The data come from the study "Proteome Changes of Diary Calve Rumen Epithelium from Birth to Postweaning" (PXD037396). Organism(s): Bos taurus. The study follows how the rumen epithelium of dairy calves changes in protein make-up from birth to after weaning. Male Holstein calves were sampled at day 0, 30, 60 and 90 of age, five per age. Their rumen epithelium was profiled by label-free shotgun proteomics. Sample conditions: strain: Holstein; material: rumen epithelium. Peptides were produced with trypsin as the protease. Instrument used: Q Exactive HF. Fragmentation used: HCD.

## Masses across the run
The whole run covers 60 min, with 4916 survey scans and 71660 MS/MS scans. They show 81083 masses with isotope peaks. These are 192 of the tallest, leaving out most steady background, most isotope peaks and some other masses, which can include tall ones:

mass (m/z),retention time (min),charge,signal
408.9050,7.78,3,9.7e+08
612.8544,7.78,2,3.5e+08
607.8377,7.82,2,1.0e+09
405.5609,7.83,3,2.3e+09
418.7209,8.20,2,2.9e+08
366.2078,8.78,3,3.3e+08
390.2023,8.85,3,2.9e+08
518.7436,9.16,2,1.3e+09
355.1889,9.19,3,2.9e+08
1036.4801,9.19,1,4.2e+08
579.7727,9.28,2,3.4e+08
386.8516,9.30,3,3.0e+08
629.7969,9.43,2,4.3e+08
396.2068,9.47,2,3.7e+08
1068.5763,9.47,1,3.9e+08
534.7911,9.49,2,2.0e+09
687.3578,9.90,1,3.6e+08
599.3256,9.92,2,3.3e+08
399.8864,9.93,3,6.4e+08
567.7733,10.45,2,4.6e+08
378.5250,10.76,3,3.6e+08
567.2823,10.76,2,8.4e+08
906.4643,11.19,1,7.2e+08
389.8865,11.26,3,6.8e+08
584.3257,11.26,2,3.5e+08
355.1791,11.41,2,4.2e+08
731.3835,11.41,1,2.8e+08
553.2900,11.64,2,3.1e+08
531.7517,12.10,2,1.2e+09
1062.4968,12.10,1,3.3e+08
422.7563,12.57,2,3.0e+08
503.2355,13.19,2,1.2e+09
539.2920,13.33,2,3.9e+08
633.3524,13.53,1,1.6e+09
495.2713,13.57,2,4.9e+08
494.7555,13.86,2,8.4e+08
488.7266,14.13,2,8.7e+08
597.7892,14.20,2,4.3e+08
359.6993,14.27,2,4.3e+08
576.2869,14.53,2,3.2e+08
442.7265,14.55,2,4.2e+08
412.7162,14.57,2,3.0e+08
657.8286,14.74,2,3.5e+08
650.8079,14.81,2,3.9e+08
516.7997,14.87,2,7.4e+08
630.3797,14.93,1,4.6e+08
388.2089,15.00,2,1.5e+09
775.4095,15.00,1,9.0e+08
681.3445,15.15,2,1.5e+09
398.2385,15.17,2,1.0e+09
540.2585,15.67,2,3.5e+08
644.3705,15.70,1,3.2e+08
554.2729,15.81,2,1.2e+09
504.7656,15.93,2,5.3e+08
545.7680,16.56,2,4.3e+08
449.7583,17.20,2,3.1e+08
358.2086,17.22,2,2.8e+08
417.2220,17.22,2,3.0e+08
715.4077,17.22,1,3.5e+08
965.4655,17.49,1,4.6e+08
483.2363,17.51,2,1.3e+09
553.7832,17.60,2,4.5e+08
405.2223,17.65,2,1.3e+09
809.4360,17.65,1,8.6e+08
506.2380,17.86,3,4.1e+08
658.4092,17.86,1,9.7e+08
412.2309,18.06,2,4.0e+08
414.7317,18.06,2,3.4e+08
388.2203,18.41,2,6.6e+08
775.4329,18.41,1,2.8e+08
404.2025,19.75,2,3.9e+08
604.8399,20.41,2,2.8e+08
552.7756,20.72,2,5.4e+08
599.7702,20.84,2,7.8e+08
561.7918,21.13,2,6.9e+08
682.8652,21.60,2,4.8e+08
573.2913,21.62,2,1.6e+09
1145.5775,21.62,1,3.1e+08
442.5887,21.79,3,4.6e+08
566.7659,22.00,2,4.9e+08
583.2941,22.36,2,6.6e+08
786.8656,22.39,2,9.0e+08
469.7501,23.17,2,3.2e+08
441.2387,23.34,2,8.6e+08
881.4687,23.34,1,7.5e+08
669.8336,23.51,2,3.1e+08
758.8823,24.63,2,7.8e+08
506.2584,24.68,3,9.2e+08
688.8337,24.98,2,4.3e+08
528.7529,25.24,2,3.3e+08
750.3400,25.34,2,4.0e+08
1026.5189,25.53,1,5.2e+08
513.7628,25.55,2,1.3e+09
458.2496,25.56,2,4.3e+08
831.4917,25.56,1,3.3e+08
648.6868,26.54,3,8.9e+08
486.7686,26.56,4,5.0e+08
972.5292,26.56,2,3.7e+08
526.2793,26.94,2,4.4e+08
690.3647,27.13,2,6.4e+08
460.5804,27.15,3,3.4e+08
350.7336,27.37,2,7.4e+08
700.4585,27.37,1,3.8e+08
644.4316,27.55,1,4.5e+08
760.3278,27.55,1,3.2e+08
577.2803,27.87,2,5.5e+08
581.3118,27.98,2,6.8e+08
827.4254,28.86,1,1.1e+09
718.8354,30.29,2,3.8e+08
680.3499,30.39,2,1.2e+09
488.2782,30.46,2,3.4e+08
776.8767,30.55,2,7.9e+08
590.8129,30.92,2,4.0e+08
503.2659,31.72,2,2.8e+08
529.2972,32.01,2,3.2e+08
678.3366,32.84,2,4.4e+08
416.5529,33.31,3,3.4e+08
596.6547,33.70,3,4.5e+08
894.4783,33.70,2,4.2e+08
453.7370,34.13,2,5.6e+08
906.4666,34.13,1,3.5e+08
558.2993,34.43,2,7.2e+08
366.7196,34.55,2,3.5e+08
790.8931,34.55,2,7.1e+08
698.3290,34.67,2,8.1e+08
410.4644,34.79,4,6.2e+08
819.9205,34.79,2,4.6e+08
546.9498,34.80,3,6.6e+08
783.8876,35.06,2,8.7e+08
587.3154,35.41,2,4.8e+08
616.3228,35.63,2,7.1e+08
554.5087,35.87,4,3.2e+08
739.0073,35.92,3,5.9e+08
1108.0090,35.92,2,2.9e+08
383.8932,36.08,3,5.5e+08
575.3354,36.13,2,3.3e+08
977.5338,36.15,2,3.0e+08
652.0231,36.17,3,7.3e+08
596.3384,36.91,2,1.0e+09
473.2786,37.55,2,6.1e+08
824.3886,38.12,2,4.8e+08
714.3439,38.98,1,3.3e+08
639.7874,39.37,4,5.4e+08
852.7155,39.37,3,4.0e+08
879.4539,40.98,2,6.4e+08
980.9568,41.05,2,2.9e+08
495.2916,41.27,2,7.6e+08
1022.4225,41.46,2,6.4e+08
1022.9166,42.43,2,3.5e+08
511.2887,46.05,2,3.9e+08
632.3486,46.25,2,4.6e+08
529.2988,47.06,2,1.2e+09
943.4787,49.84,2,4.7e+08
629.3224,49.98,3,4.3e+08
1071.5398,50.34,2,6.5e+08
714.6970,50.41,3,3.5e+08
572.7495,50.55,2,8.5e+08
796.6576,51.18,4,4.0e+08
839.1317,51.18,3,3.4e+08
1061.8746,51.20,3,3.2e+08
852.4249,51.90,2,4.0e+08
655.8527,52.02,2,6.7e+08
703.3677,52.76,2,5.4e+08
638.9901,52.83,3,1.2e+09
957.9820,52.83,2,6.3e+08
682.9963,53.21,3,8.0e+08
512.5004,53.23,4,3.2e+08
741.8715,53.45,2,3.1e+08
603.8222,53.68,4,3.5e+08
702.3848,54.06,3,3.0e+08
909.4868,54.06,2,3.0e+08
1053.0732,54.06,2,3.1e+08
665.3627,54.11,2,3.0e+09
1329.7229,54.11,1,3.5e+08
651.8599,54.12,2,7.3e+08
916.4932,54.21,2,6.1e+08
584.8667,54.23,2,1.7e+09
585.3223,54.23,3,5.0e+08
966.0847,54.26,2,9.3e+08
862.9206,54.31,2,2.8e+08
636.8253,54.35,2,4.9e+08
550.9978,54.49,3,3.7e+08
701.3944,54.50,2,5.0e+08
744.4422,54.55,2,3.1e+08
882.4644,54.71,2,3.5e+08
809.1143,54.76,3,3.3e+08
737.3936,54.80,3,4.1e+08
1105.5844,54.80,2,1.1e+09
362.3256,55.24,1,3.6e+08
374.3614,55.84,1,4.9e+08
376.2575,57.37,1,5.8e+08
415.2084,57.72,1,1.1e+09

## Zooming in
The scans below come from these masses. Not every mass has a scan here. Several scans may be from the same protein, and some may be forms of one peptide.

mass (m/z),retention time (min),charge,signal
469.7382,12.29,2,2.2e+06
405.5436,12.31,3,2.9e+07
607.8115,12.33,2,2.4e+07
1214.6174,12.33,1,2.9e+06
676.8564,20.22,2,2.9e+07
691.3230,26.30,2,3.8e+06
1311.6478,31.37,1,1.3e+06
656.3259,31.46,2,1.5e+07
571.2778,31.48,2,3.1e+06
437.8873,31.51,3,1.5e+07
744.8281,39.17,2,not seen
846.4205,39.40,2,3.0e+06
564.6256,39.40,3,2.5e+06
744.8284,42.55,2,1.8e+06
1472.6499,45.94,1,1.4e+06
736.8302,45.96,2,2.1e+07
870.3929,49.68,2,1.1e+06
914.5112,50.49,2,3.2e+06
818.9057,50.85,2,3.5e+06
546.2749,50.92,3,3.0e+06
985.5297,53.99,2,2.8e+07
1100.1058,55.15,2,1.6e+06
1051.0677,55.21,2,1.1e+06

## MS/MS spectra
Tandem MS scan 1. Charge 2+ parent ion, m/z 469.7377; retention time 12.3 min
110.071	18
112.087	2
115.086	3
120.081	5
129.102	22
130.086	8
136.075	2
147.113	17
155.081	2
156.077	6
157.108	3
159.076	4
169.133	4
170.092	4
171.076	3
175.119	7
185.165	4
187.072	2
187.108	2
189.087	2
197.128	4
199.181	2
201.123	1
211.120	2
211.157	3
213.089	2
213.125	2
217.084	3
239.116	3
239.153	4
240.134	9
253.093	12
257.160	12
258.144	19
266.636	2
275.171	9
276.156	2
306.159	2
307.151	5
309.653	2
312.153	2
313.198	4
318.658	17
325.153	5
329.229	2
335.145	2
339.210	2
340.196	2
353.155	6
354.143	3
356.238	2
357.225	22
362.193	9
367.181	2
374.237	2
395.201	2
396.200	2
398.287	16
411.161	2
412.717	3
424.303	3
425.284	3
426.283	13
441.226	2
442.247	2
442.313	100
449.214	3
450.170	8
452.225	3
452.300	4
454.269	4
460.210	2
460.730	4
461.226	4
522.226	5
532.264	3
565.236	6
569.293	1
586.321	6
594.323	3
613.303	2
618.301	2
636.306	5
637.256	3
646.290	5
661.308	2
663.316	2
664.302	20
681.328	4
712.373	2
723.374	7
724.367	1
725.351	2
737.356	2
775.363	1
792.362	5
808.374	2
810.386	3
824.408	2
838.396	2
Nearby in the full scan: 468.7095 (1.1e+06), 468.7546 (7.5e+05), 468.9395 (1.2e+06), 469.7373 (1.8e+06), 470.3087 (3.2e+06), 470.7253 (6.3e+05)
Candidate: GGTHDPVQK
Conf.: high, 99%
Annotated peaks: 110.071 -> imm. H | 129.102 -> y1-H2O+ | 130.086 -> y1-NH3+ | 147.113 -> y1+ | 257.160 -> y2-H2O+ | 258.144 -> y2-NH3+ | 275.171 -> y2+ | 312.153 -> int(DPV) | 335.145 -> b4-H2O+ | 353.155 -> b4+ | 354.143 -> int(THD) | 362.193 -> y6++ | 374.237 -> y3+ | 411.161 -> int(GTHD) | 412.717 -> y7++ | 441.226 -> y8++ | 449.214 -> int(HDPV) | 450.170 -> b5-H2O+ | 454.269 -> y4-NH3+ | 460.730 -> prec-H2O++ | 461.226 -> prec-NH3++ | 565.236 -> b6+ | 569.293 -> y5-NH3+ | 586.321 -> y5+ | 636.306 -> a7+ | 646.290 -> b7-H2O+ | 664.302 -> b7+ | 723.374 -> y6+ | 792.362 -> b8+

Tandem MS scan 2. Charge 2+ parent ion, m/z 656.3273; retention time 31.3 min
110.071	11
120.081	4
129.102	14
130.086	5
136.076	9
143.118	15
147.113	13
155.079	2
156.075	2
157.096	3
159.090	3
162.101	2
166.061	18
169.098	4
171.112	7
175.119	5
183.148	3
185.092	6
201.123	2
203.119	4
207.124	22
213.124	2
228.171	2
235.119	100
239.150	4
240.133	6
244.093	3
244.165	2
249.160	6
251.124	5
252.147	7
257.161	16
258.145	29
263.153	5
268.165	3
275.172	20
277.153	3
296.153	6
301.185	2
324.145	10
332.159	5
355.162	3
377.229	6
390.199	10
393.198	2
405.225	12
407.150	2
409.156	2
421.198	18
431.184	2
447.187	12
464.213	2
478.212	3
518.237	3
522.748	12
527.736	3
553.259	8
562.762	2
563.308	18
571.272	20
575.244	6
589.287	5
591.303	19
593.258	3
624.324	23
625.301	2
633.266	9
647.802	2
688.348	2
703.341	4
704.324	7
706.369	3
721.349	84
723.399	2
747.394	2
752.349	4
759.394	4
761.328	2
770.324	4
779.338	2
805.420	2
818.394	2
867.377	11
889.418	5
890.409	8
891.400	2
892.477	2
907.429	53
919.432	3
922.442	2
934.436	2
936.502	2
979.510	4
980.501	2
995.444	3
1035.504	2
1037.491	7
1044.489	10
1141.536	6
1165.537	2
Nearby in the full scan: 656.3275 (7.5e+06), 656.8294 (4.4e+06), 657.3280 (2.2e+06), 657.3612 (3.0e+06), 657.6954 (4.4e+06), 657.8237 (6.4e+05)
Candidate: GLPHWPAYDQK
Conf.: high, 99%
Annotated peaks: 110.071 -> imm. H | 129.102 -> y1-H2O+ | 130.086 -> y1-NH3+ | 136.076 -> imm. Y | 143.118 -> a2+ | 147.113 -> y1+ | 159.090 -> imm. W | 169.098 -> int(PA) | 171.112 -> b2+ | 207.124 -> int(PH-CO) | 235.119 -> int(PH) | 244.093 -> int(DQ) | 257.161 -> y2-H2O+ | 258.145 -> y2-NH3+ | 268.165 -> b3+ | 275.172 -> y2+ | 296.153 -> b5++ | 324.145 -> int(HW) | 332.159 -> int(PAY) | 377.229 -> a4+ | 390.199 -> y3+ | 405.225 -> b4+ | 421.198 -> int(PHW) | 447.187 -> int(PAYD) | 518.237 -> int(WPAY) | 522.748 -> y8++ | 553.259 -> y4+ | 562.762 -> y9-NH3++ | 563.308 -> a5+ | 571.272 -> y9++ | 575.244 -> int(PAYDQ) | 589.287 -> int(PHWPA) | 591.303 -> b5+ | 647.802 -> prec-NH3++ | 688.348 -> b6+ | 703.341 -> y6-H2O+ | 704.324 -> y6-NH3+ | 721.349 -> y6+ | 752.349 -> int(PHWPAY) | 759.394 -> b7+ | 889.418 -> y7-H2O+ | 890.409 -> y7-NH3+ | 907.429 -> y7+ | 922.442 -> b8+ | 1037.491 -> b9+ | 1044.489 -> y8+ | 1141.536 -> y9+ | 1165.537 -> b10+

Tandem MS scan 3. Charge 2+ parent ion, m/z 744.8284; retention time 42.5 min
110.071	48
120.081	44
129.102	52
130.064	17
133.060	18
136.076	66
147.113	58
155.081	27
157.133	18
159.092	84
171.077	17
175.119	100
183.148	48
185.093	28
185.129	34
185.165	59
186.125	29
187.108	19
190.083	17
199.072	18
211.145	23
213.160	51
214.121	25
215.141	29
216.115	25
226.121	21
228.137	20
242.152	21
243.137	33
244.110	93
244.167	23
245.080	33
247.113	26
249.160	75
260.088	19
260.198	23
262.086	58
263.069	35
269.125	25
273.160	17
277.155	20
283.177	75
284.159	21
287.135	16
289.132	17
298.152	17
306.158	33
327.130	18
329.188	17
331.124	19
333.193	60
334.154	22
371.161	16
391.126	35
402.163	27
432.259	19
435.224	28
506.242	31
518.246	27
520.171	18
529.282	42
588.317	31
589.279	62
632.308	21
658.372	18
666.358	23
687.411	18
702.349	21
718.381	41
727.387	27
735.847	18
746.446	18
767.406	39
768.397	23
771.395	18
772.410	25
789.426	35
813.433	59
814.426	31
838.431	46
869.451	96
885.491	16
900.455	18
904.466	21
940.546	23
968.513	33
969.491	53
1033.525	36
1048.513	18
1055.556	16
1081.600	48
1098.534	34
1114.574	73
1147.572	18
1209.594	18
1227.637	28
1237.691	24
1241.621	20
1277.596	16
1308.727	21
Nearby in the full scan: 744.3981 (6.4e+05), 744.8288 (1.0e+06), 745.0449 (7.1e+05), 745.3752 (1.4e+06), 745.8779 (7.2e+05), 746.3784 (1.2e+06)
Candidate: M[+15.9949]DQEMATSFVWK
Conf.: high, 99%
Annotated peaks: 120.081 -> imm. F | 129.102 -> y1-H2O+ | 147.113 -> y1+ | 159.092 -> imm. W | 199.072 -> b2-CH4SO+ | 263.069 -> b2+ | 327.130 -> b3-CH4SO+ | 333.193 -> y2+ | 391.126 -> b3+ | 432.259 -> y3+ | 520.171 -> b4+ | 666.358 -> y5+ | 767.406 -> y6+ | 838.431 -> y7+ | 969.491 -> y8+ | 1098.534 -> y9+

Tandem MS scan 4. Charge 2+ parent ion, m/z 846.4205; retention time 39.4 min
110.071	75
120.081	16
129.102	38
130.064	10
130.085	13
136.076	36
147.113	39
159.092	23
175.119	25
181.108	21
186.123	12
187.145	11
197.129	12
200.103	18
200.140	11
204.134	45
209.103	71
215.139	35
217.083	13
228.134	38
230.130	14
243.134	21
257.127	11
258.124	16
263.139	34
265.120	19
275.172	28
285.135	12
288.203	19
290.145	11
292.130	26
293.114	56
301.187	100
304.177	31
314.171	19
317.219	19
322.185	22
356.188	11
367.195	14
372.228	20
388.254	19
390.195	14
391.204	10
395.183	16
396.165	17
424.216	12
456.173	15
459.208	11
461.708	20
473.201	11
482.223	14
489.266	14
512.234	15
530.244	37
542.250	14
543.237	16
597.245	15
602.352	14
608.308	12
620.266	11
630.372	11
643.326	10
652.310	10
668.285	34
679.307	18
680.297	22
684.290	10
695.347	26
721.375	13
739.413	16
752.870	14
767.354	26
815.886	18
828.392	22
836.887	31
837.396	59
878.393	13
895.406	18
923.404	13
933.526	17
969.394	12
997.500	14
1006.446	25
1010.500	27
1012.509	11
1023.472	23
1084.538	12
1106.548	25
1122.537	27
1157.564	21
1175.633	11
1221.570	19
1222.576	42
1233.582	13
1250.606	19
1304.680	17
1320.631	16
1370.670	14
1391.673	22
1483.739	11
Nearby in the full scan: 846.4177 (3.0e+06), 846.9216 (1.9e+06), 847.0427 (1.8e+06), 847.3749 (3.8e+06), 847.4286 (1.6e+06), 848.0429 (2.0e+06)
Candidate: HAISAQSPFAFYAPGK
Conf.: fairly high, 90%
Annotated peaks: 110.071 -> imm. H | 120.081 -> imm. F | 129.102 -> y1-H2O+ | 130.085 -> y1-NH3+ | 136.076 -> imm. Y | 147.113 -> y1+ | 181.108 -> a2+ | 186.123 -> y2-H2O+ | 204.134 -> y2+ | 209.103 -> b2+ | 301.187 -> y3+ | 304.177 -> b3-H2O+ | 322.185 -> b3+ | 372.228 -> y4+ | 391.204 -> b4-H2O+ | 608.308 -> b6+ | 652.310 -> b12-NH3++ | 695.347 -> b7+ | 997.500 -> y9+ | 1010.500 -> b10+ | 1084.538 -> y10+ | 1157.564 -> b11+ | 1320.631 -> b12+ | 1370.670 -> y13+ | 1391.673 -> b13+ | 1483.739 -> y14+

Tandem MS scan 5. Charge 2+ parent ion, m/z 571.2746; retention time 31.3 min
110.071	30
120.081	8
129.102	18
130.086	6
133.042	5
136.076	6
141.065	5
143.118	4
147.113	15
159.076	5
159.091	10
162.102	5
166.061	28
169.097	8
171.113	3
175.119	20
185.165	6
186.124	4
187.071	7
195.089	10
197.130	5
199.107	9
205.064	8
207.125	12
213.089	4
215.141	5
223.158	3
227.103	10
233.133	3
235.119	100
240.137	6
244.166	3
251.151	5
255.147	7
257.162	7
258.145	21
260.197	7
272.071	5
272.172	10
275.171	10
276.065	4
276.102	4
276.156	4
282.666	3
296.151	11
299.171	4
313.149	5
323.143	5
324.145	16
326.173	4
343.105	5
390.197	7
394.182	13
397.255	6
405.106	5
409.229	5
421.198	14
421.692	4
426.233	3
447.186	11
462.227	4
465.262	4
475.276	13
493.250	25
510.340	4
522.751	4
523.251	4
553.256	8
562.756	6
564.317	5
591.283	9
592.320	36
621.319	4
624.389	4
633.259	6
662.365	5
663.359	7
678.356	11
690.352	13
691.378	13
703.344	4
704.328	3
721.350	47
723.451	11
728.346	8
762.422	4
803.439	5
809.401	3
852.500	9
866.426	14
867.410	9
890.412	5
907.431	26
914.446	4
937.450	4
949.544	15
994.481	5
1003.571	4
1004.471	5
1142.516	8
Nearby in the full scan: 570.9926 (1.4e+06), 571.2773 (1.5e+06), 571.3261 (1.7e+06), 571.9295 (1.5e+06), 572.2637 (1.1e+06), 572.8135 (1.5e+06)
Relative to scan 2, the neutral mass is about 170.11 Da lighter. The two peak together, so the shorter may have broken off the longer in the ion source. Recurring here: that scan's y1+, y2+, y3+, y4+, y6+, y7+ and y8++. Shifted by that mass: scan 2's b4+ to 235.119 (b2+ here), b5+ to 421.198 (b3+ here).
Candidate: PHWPAYDQK
Conf.: high, 99%
Annotated peaks: 110.071 -> imm. H | 129.102 -> y1-H2O+ | 130.086 -> y1-NH3+ | 136.076 -> imm. Y | 147.113 -> y1+ | 159.091 -> imm. W | 207.125 -> a2+ | 235.119 -> b2+ | 257.162 -> y2-H2O+ | 258.145 -> y2-NH3+ | 275.171 -> y2+ | 390.197 -> y3+ | 421.198 -> b3+ | 447.186 -> int(PAYD) | 522.751 -> y8++ | 523.251 -> y8++ M+1 | 553.256 -> y4+ | 562.756 -> prec-NH3++ | 703.344 -> y6-H2O+ | 704.328 -> y6-NH3+ | 721.350 -> y6+ | 890.412 -> y7-NH3+ | 907.431 -> y7+

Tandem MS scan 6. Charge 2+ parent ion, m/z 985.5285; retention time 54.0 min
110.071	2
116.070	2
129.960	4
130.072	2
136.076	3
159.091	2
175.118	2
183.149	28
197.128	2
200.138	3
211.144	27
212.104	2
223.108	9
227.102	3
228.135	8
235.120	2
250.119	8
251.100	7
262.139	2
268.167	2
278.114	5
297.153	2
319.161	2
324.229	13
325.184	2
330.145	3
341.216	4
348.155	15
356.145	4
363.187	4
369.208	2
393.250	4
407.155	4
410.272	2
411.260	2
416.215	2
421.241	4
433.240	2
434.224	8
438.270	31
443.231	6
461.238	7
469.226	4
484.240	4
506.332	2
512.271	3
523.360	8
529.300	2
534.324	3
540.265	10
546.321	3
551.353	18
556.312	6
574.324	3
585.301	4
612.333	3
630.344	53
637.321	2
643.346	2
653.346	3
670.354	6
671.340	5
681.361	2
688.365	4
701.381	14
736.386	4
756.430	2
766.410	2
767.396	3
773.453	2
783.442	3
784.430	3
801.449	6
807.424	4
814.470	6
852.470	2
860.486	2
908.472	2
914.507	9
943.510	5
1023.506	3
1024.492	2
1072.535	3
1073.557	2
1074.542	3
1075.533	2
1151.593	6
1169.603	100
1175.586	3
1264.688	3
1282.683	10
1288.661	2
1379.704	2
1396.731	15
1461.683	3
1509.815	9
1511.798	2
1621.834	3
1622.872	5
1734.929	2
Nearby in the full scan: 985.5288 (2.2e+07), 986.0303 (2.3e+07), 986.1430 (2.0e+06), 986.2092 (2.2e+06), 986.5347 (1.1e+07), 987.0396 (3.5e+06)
Candidate: SYPILNIPEELAPVATDK
Conf.: high, 99%
Annotated peaks: 136.076 -> imm. Y | 183.149 -> int(PI-CO) | 197.128 -> int(PV) | 200.138 -> int(LN-CO) | 211.144 -> int(PI) | 223.108 -> a2+ | 227.102 -> int(PE) | 228.135 -> int(LN) | 251.100 -> b2+ | 262.139 -> y2+ | 268.167 -> int(APV) | 324.229 -> int(PIL) | 325.184 -> int(NIP) | 330.145 -> b3-H2O+ | 341.216 -> int(ILN) | 348.155 -> b3+ | 356.145 -> int(PEE) | 363.187 -> y3+ | 416.215 -> y4-H2O+ | 434.224 -> y4+ | 438.270 -> int(PILN) | 443.231 -> b4-H2O+ | 461.238 -> b4+ | 469.226 -> int(IPEE) | 484.240 -> int(PVATD) | 540.265 -> int(PEELA) | 551.353 -> int(PILNI) | 556.312 -> b5-H2O+ | 574.324 -> b5+ | 585.301 -> y11++ | 612.333 -> y6-H2O+ | 630.344 -> y6+ | 637.321 -> int(PEELAP) | 670.354 -> b6-H2O+ | 671.340 -> b6-NH3+ | 688.365 -> b6+ | 701.381 -> y7+ | 773.453 -> a7+ | 783.442 -> b7-H2O+ | 784.430 -> b7-NH3+ | 801.449 -> b7+ | 814.470 -> y8+ | 860.486 -> y16++ | 943.510 -> y9+ | 1151.593 -> y11-H2O+ | 1169.603 -> y11+ | 1264.688 -> y12-H2O+ | 1282.683 -> y12+ | 1379.704 -> y13-NH3+ | 1396.731 -> y13+ | 1509.815 -> y14+
Likely co-fragmented peptide: NYEFMWNPHLGYILTC[+57.0215]PSNLGTGLR (3+, m/z 985.14): 175.118 -> y1+ | 278.114 -> b2+ | 407.155 -> b3+ | 914.507 -> y9+ | 1175.586 -> y11+ | 1288.661 -> y12+ | 1621.834 -> y15+ | 1734.929 -> y16+

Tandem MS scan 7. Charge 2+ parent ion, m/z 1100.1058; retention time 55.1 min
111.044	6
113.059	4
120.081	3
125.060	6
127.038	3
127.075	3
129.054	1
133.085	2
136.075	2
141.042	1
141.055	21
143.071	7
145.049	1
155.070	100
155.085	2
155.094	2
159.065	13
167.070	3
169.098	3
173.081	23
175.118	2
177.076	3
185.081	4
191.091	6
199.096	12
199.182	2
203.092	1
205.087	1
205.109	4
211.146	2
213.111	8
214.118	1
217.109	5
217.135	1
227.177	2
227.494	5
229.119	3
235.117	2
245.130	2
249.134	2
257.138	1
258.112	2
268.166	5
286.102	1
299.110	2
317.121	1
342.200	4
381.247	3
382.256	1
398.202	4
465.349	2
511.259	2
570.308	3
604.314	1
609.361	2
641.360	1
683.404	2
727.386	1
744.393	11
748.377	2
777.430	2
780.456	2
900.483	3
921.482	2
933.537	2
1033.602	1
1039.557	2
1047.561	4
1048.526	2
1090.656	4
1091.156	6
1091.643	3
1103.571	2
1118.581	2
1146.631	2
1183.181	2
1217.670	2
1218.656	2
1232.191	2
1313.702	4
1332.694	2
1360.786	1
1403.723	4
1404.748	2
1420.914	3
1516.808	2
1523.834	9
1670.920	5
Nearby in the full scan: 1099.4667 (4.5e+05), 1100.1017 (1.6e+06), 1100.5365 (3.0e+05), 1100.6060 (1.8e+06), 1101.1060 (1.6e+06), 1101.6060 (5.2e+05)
Candidate: DLLLDLIADGLFGVPSVNTAR
Conf.: fairly high, 90%
Annotated peaks: 120.081 -> imm. F | 175.118 -> y1+ | 229.119 -> b2+ | 342.200 -> b3+ | 570.308 -> b5+ | 683.404 -> b6+ | 727.386 -> y7-NH3+ | 744.393 -> y7+ | 900.483 -> y9+ | 1033.602 -> y20-H2O++ | 1039.557 -> b10+ | 1047.561 -> y10+ | 1217.670 -> y12+ | 1332.694 -> y13+ | 1403.723 -> y14+ | 1516.808 -> y15+

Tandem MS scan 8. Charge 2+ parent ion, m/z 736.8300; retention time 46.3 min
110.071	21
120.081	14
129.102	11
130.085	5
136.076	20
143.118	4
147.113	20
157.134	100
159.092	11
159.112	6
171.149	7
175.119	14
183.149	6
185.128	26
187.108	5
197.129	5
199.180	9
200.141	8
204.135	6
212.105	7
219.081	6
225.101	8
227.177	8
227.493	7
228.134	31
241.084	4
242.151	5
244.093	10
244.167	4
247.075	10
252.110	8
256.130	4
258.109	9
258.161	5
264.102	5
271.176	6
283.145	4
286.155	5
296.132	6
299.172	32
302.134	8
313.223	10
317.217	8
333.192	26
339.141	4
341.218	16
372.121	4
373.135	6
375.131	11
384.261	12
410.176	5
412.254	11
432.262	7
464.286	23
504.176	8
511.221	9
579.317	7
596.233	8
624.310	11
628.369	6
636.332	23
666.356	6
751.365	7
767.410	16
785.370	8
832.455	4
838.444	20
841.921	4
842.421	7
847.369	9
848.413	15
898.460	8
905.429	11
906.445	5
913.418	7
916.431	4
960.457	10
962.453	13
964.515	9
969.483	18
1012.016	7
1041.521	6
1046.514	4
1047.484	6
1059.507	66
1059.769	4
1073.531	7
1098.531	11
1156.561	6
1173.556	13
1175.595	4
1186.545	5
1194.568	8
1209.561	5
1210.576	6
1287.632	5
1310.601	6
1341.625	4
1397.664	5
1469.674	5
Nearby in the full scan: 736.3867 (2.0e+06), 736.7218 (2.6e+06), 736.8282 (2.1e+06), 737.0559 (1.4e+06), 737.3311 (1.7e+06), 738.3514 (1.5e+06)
Relative to scan 3, this peptide measures about 16.00 Da lighter. Recurring here: that scan's y1+, y2+, y3+, y5+, y6+, y7+, y8+ and y9+. Shifted by that mass: scan 3's b2+ to 247.075, b3+ to 375.131, b4+ to 504.176.
Candidate: MDQEMATSFVWK
Conf.: high, 99%
Annotated peaks: 120.081 -> imm. F | 129.102 -> y1-H2O+ | 130.085 -> y1-NH3+ | 147.113 -> y1+ | 159.092 -> imm. W | 219.081 -> a2+ | 247.075 -> b2+ | 333.192 -> y2+ | 375.131 -> b3+ | 432.262 -> y3+ | 504.176 -> b4+ | 666.356 -> y5+ | 767.410 -> y6+ | 838.444 -> y7+ | 969.483 -> y8+ | 1098.531 -> y9+ | 1209.561 -> y10-NH3+ | 1341.625 -> y11+

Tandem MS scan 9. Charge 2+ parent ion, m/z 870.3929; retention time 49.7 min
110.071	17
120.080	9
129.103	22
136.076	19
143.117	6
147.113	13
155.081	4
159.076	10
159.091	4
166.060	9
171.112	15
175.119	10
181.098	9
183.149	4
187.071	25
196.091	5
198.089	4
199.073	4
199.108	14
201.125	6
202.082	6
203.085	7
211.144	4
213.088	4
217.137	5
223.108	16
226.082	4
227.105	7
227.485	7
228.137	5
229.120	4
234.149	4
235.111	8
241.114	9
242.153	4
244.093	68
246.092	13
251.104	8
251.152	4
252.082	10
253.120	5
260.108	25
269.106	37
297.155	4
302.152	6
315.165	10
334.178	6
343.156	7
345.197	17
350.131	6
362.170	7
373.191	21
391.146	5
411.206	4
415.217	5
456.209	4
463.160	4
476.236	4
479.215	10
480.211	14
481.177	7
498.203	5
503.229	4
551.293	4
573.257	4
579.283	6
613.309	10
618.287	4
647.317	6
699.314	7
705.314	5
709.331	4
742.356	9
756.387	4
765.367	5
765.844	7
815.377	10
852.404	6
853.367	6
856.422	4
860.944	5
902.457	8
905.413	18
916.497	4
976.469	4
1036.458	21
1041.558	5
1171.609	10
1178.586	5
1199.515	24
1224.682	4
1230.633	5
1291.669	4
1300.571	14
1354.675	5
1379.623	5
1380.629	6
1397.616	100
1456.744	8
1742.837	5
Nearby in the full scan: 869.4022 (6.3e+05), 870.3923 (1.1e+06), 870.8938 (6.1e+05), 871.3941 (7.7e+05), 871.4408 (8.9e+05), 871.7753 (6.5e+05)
Candidate: DAGVPTYMYEFQYR
Conf.: high, 99%
Annotated peaks: 120.080 -> imm. F | 136.076 -> imm. Y | 159.076 -> a2+ | 175.119 -> y1+ | 187.071 -> b2+ | 226.082 -> b3-H2O+ | 244.093 -> b3+ | 315.165 -> a4+ | 343.156 -> b4+ | 362.170 -> int(PTY) | 613.309 -> y4+ | 699.314 -> y10++ | 742.356 -> y5+ | 905.413 -> y6+ | 1036.458 -> y7+ | 1199.515 -> y8+ | 1300.571 -> y9+ | 1379.623 -> y10-H2O+ | 1380.629 -> y10-H2O+ M+1 | 1397.616 -> y10+

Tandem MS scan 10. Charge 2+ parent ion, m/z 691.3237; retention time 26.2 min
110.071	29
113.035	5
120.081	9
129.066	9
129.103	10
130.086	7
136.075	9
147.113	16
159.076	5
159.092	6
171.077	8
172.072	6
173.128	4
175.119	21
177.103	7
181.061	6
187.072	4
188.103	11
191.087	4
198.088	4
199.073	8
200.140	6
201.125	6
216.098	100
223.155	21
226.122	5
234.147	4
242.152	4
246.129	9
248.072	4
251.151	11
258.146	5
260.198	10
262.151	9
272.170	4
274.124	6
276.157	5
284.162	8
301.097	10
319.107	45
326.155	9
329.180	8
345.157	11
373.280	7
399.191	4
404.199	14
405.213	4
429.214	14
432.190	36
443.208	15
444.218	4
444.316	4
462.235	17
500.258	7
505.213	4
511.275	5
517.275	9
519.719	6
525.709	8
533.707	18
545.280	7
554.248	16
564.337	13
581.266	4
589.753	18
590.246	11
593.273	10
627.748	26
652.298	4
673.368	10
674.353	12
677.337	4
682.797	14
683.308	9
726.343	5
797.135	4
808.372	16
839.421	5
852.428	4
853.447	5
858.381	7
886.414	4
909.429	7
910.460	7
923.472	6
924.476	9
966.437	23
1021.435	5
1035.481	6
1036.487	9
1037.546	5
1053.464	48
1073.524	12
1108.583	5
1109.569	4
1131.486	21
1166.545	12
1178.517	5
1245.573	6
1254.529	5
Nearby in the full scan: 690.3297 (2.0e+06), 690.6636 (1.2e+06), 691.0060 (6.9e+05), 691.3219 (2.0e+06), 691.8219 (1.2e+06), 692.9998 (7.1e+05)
Candidate: TNISGTSQMWEK
Conf.: high, 99%
Annotated peaks: 129.103 -> y1-H2O+ | 130.086 -> y1-NH3+ | 147.113 -> y1+ | 159.092 -> imm. W | 188.103 -> a2+ | 198.088 -> b2-H2O+ | 199.073 -> b2-NH3+ | 216.098 -> b2+ | 258.146 -> y2-H2O+ | 276.157 -> y2+ | 329.180 -> b3+ | 399.191 -> b4-NH3+ | 444.218 -> y3-H2O+ | 462.235 -> y3+ | 593.273 -> y4+ | 808.372 -> y6+ | 909.429 -> y7+ | 966.437 -> y8+ | 1053.464 -> y9+ | 1166.545 -> y10+

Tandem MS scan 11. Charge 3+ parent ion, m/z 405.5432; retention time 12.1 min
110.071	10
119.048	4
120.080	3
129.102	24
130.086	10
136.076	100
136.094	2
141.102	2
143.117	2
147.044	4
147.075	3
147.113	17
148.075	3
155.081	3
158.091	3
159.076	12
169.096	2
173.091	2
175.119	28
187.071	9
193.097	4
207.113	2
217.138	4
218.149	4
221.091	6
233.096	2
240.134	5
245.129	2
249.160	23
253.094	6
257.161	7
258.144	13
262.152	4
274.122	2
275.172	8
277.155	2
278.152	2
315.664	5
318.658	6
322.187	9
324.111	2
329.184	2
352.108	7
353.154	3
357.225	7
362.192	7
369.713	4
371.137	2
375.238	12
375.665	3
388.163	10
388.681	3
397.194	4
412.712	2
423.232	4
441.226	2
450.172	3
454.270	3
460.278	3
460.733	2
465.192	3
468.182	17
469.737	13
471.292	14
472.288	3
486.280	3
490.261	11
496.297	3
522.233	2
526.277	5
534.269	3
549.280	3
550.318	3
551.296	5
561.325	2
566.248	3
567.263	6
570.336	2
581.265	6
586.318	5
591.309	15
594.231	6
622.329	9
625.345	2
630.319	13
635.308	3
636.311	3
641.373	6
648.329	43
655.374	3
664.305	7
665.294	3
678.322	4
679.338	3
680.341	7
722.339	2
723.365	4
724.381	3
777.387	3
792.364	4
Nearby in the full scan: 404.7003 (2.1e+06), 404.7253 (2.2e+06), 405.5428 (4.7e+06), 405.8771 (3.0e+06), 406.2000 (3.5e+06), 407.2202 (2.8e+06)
Compared with scan 1, this peptide measures about 276.15 Da heavier. The two peak together, so the shorter may have broken off the longer in the ion source. The peaks in common include scan 1's y1+, y2+, y5+, y6+, y6++, y7++ and y8++.
Candidate: YLGGTHDPVQK
Conf.: high, 99%
Annotated peaks: 110.071 -> imm. H | 129.102 -> y1-H2O+ | 130.086 -> y1-NH3+ | 136.076 -> imm. Y | 147.113 -> y1+ | 249.160 -> a2+ | 257.161 -> y2-H2O+ | 258.144 -> y2-NH3+ | 275.172 -> y2+ | 277.155 -> b2+ | 353.154 -> int(GGTH) | 362.192 -> y6++ | 412.712 -> y7++ | 441.226 -> y8++ | 454.270 -> y4-NH3+ | 460.733 -> y9-H2O++ | 469.737 -> y9++ | 471.292 -> y4+ | 526.277 -> y10++ | 586.318 -> y5+ | 723.365 -> y6+

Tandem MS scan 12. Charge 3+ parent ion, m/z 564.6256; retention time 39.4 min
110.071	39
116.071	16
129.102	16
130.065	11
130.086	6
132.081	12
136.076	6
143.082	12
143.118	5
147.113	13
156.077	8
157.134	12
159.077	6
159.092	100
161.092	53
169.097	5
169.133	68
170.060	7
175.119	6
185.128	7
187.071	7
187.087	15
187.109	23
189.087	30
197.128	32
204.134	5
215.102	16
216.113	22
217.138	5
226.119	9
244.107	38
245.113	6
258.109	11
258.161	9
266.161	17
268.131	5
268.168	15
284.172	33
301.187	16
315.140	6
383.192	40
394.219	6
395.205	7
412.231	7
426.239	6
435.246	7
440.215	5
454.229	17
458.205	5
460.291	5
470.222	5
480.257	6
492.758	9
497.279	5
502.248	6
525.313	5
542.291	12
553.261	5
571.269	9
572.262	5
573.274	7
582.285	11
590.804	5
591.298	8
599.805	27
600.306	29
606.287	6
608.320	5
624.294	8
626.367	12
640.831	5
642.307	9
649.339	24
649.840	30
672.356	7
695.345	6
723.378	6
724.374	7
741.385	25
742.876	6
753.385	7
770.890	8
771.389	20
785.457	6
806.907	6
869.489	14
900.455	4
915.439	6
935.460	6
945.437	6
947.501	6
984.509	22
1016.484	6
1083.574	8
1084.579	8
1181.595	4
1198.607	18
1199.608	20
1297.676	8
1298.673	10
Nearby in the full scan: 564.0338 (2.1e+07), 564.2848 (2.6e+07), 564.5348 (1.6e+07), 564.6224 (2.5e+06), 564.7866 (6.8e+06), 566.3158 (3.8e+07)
Same neutral mass as scan 4, at another charge and at about the same time. Recurring here: scan 4's b6+, b7+, y1+, y2+ and y3+.
Candidate: HAISAQSPFAFYAPGK
Conf.: fairly high, 90%
Annotated peaks: 110.071 -> imm. H | 129.102 -> y1-H2O+ | 130.086 -> y1-NH3+ | 136.076 -> imm. Y | 147.113 -> y1+ | 187.109 -> y2-NH3+ | 204.134 -> y2+ | 301.187 -> y3+ | 480.257 -> b5+ | 608.320 -> b6+ | 695.345 -> b7+ | 753.385 -> y7+ | 900.455 -> y8+
Likely co-fragmented peptide: TSPVADAAGWVDVDKDTLQHK (4+, m/z 564.03): 189.087 -> b2+ | 284.172 -> y2+ | 412.231 -> y3+ | 525.313 -> y4+ | 571.269 -> b6+ | 642.307 -> b7+ | 741.385 -> y6+ | 869.489 -> y7+ | 984.509 -> y8+ | 1083.574 -> y9+ | 1198.607 -> y10+ | 1297.676 -> y11+

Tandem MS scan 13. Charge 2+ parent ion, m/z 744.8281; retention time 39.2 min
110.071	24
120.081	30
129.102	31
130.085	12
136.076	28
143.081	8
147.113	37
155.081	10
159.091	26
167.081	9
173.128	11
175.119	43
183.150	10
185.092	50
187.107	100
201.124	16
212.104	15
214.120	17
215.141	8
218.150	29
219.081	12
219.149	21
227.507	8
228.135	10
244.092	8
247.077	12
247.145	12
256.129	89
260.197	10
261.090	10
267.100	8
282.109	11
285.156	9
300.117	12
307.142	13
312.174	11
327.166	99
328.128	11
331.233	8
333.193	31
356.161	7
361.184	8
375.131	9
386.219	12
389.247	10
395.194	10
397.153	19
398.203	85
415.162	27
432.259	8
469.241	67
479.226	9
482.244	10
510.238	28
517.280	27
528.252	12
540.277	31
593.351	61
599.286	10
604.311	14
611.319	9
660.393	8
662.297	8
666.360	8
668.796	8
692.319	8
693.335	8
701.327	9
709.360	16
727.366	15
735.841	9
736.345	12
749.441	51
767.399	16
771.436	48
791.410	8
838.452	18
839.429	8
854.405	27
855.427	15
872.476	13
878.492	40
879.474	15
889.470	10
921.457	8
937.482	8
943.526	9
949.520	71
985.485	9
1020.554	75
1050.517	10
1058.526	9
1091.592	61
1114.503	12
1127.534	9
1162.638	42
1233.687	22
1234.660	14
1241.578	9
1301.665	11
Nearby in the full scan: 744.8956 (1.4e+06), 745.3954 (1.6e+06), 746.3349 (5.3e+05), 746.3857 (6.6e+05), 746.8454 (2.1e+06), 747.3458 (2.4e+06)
Same precursor as scan 3, but 3 min earlier. A modification may sit on another residue here, which would move the fragments between the two sites. Shared peaks include scan 3's y1+, y2+, y3+, y5+ and y6+.
Candidate: MDQEM[+15.9949]ATSFVWK
Conf.: fairly high, 90%
Annotated peaks: 120.081 -> imm. F | 129.102 -> y1-H2O+ | 130.085 -> y1-NH3+ | 147.113 -> y1+ | 159.091 -> imm. W | 219.081 -> a2+ | 247.077 -> b2+ | 333.193 -> y2+ | 375.131 -> b3+ | 432.259 -> y3+ | 666.360 -> y5+ | 767.399 -> y6+ | 838.452 -> y7+ | 985.485 -> y8+ | 1114.503 -> y9+

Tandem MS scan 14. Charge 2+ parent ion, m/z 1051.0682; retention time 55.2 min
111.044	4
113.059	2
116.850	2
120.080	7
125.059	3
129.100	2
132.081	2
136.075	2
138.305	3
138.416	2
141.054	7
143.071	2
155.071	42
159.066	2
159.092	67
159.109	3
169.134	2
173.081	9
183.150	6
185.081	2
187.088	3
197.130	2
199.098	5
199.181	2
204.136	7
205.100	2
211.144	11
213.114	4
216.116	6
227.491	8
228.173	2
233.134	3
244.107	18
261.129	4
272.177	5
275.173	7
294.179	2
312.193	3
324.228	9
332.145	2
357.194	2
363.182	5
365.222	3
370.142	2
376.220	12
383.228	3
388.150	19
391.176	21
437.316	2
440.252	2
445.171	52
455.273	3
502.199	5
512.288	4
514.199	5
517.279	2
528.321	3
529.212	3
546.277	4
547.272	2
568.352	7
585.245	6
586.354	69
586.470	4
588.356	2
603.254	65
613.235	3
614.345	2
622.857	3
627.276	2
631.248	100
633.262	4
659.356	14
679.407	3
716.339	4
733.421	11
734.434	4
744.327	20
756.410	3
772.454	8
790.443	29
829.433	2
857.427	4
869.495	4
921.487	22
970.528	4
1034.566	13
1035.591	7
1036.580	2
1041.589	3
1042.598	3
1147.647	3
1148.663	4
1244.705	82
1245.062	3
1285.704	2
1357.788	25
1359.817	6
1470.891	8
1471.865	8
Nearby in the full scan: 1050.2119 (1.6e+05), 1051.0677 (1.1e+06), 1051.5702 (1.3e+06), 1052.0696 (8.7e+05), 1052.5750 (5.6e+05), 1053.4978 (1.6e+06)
Candidate: [-17.0265]-QEFGWILPLLMGFPLTAGK
Conf.: high, 99%
Annotated peaks: 120.080 -> imm. F | 129.100 -> y1-H2O+ | 159.092 -> imm. W | 183.150 -> int(LP-CO) | 204.136 -> y2+ | 211.144 -> int(LP) | 244.107 -> int(GW) | 275.173 -> y3+ | 294.179 -> int(PLT-H2O) | 312.193 -> int(PLT) | 324.228 -> int(ILP) | 357.194 -> int(GWI) | 370.142 -> b3-H2O+ | 376.220 -> y4+ | 383.228 -> int(PLTA) | 388.150 -> b3+ | 391.176 -> int(FGW) | 440.252 -> int(PLTAG) | 445.171 -> b4+ | 512.288 -> int(PLLMG) | 568.352 -> y6-H2O+ | 586.354 -> y6+ | 603.254 -> a5+ | 613.235 -> b5-H2O+ | 614.345 -> y12-NH3++ | 622.857 -> y12++ | 631.248 -> b5+ | 659.356 -> int(PLLMGF) | 679.407 -> y13++ | 716.339 -> a6+ | 733.421 -> y7+ | 744.327 -> b6+ | 790.443 -> y8+ | 857.427 -> b7+ | 921.487 -> y9+ | 1034.566 -> y10+ | 1147.647 -> y11+ | 1244.705 -> y12+ | 1357.788 -> y13+ | 1470.891 -> y14+

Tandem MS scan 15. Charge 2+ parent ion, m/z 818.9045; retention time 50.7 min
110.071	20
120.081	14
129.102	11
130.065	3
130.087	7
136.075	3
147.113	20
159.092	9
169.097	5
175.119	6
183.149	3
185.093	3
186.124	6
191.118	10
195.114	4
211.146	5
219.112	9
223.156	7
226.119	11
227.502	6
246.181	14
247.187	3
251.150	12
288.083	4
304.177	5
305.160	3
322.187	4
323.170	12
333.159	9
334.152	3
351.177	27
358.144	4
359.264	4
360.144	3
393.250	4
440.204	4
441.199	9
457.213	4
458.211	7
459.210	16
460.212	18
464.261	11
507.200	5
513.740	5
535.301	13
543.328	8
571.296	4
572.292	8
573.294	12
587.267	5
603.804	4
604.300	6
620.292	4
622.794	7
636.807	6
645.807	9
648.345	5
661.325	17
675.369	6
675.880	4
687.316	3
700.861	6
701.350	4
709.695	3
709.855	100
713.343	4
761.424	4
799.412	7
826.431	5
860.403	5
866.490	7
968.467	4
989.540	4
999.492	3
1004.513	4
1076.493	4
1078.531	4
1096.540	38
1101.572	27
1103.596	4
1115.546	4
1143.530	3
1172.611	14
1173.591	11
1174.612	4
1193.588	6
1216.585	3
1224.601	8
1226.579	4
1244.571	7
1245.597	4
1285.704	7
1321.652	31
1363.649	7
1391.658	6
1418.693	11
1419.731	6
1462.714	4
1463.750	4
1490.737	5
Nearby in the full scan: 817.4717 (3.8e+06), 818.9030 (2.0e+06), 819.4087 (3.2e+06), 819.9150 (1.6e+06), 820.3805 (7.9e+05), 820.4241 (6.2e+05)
Candidate: FAPPQPAEPWTFVK + a sodium ion in place of a proton (+21.982 Da) (site open)
Conf.: fairly high, 90%
Annotated peaks: 120.081 -> imm. F | 129.102 -> y1-H2O+ | 130.087 -> y1-NH3+ | 147.113 -> y1+ | 159.092 -> imm. W | 169.097 -> int(AP) | 191.118 -> a2+ | 195.114 -> int(PP) | 219.112 -> b2+ | 226.119 -> int(PQ) | 246.181 -> y2+ | 323.170 -> int(PPQ) | 393.250 -> y3+ | 603.804 -> y10-H2O++ | 604.300 -> y10-NH3++ | 661.325 -> y11++ | 700.861 -> y12-H2O++ | 701.350 -> y12-NH3++ | 709.855 -> y12++ | 860.403 -> b8+ | 999.492 -> y8+ | 1078.531 -> y9-H2O+ | 1096.540 -> y9+ | 1143.530 -> b10+ | 1224.601 -> y10+ | 1226.579 -> b11-H2O+ | 1244.571 -> b11+ | 1321.652 -> y11+ | 1363.649 -> a12+ | 1391.658 -> b12+ | 1418.693 -> y12+

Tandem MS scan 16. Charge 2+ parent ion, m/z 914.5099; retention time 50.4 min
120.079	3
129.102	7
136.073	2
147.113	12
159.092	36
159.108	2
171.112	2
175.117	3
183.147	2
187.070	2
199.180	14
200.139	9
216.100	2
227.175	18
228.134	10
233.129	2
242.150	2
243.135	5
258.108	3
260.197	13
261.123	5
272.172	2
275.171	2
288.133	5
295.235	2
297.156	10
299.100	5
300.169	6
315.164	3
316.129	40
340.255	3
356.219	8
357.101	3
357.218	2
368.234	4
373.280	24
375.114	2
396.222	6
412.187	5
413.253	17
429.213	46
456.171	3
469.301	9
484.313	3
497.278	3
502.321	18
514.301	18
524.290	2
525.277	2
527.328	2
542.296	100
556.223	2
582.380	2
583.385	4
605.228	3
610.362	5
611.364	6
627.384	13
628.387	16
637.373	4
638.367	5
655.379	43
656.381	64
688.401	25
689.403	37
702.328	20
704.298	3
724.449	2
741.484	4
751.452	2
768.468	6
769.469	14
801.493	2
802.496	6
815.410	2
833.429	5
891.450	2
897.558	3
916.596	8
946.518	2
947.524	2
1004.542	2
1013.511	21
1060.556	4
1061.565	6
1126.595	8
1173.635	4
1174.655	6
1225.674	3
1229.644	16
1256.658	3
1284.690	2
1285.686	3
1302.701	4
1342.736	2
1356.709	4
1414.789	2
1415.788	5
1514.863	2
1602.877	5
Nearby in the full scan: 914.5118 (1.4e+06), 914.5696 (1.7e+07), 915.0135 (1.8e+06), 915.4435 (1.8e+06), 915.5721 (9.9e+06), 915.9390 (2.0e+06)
Candidate: NLSVLQLNITNTQEIK
Conf.: fairly high, 90%
Annotated peaks: 129.102 -> y1-H2O+ | 147.113 -> y1+ | 200.139 -> a2+ | 228.134 -> b2+ | 260.197 -> y2+ | 297.156 -> b3-H2O+ | 315.164 -> b3+ | 396.222 -> b4-H2O+ | 527.328 -> b5+ | 627.384 -> a6+ | 637.373 -> b6-H2O+ | 655.379 -> b6+ | 768.468 -> b7+ | 815.410 -> y7-H2O+ | 833.429 -> y7+ | 946.518 -> y8+ | 947.524 -> y8+ M+1 | 1060.556 -> y9+ | 1173.635 -> y10+ | 1284.690 -> y11-NH3+ | 1285.686 -> y11-NH3+ M+1 | 1414.789 -> y12+

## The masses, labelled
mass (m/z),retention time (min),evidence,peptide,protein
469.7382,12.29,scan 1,GGTHDPVQK,BREH1
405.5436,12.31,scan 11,YLGGTHDPVQK,BREH1
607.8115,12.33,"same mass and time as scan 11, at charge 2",YLGGTHDPVQK,BREH1
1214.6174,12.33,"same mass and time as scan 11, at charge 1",YLGGTHDPVQK,BREH1
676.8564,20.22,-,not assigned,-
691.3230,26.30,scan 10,TNISGTSQMWEK,HSD17B2
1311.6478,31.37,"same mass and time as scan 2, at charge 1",GLPHWPAYDQK,BREH1
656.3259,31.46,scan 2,GLPHWPAYDQK,BREH1
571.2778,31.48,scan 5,PHWPAYDQK,BREH1
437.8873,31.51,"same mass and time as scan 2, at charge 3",GLPHWPAYDQK,BREH1
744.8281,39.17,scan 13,MDQEM[+15.9949]ATSFVWK,BREH1
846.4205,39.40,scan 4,HAISAQSPFAFYAPGK,HSD17B2
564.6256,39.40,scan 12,HAISAQSPFAFYAPGK,HSD17B2
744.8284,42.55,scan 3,M[+15.9949]DQEMATSFVWK,BREH1
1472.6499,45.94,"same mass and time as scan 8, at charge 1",MDQEMATSFVWK,BREH1
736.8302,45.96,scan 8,MDQEMATSFVWK,BREH1
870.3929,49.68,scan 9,DAGVPTYMYEFQYR,BREH1
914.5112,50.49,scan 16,NLSVLQLNITNTQEIK,HSD17B2
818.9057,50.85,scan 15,"FAPPQPAEPWTFVK and a sodium ion in place of a proton (+21.982 Da), position not fixed by the fragments",BREH1
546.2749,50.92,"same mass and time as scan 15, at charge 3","FAPPQPAEPWTFVK plus a sodium ion in place of a proton (+21.982 Da), site not determined",BREH1
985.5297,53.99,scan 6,SYPILNIPEELAPVATDK,BREH1
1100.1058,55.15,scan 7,DLLLDLIADGLFGVPSVNTAR,BREH1
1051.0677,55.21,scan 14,[-17.0265]-QEFGWILPLLMGFPLTAGK,BREH1

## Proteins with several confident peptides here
- Scans 1, 2, 3, 5, 6, 7, 8, 9, 11, 13, 14 and 15: 10 peptides of Carboxylic ester hydrolase (BREH1, Q5MYB8). These scans cover residues 65-78, 352-411, 413-433, 437-450 and 511-521 of its 565 residues.
- Scans 4, 10, 12 and 16: 3 peptides of 17-beta hydroxysteroid dehydrogenase 2 (HSD17B2, Q0PHW6). These scans cover residues 132-147, 268-279 and 328-343 of its 388 residues.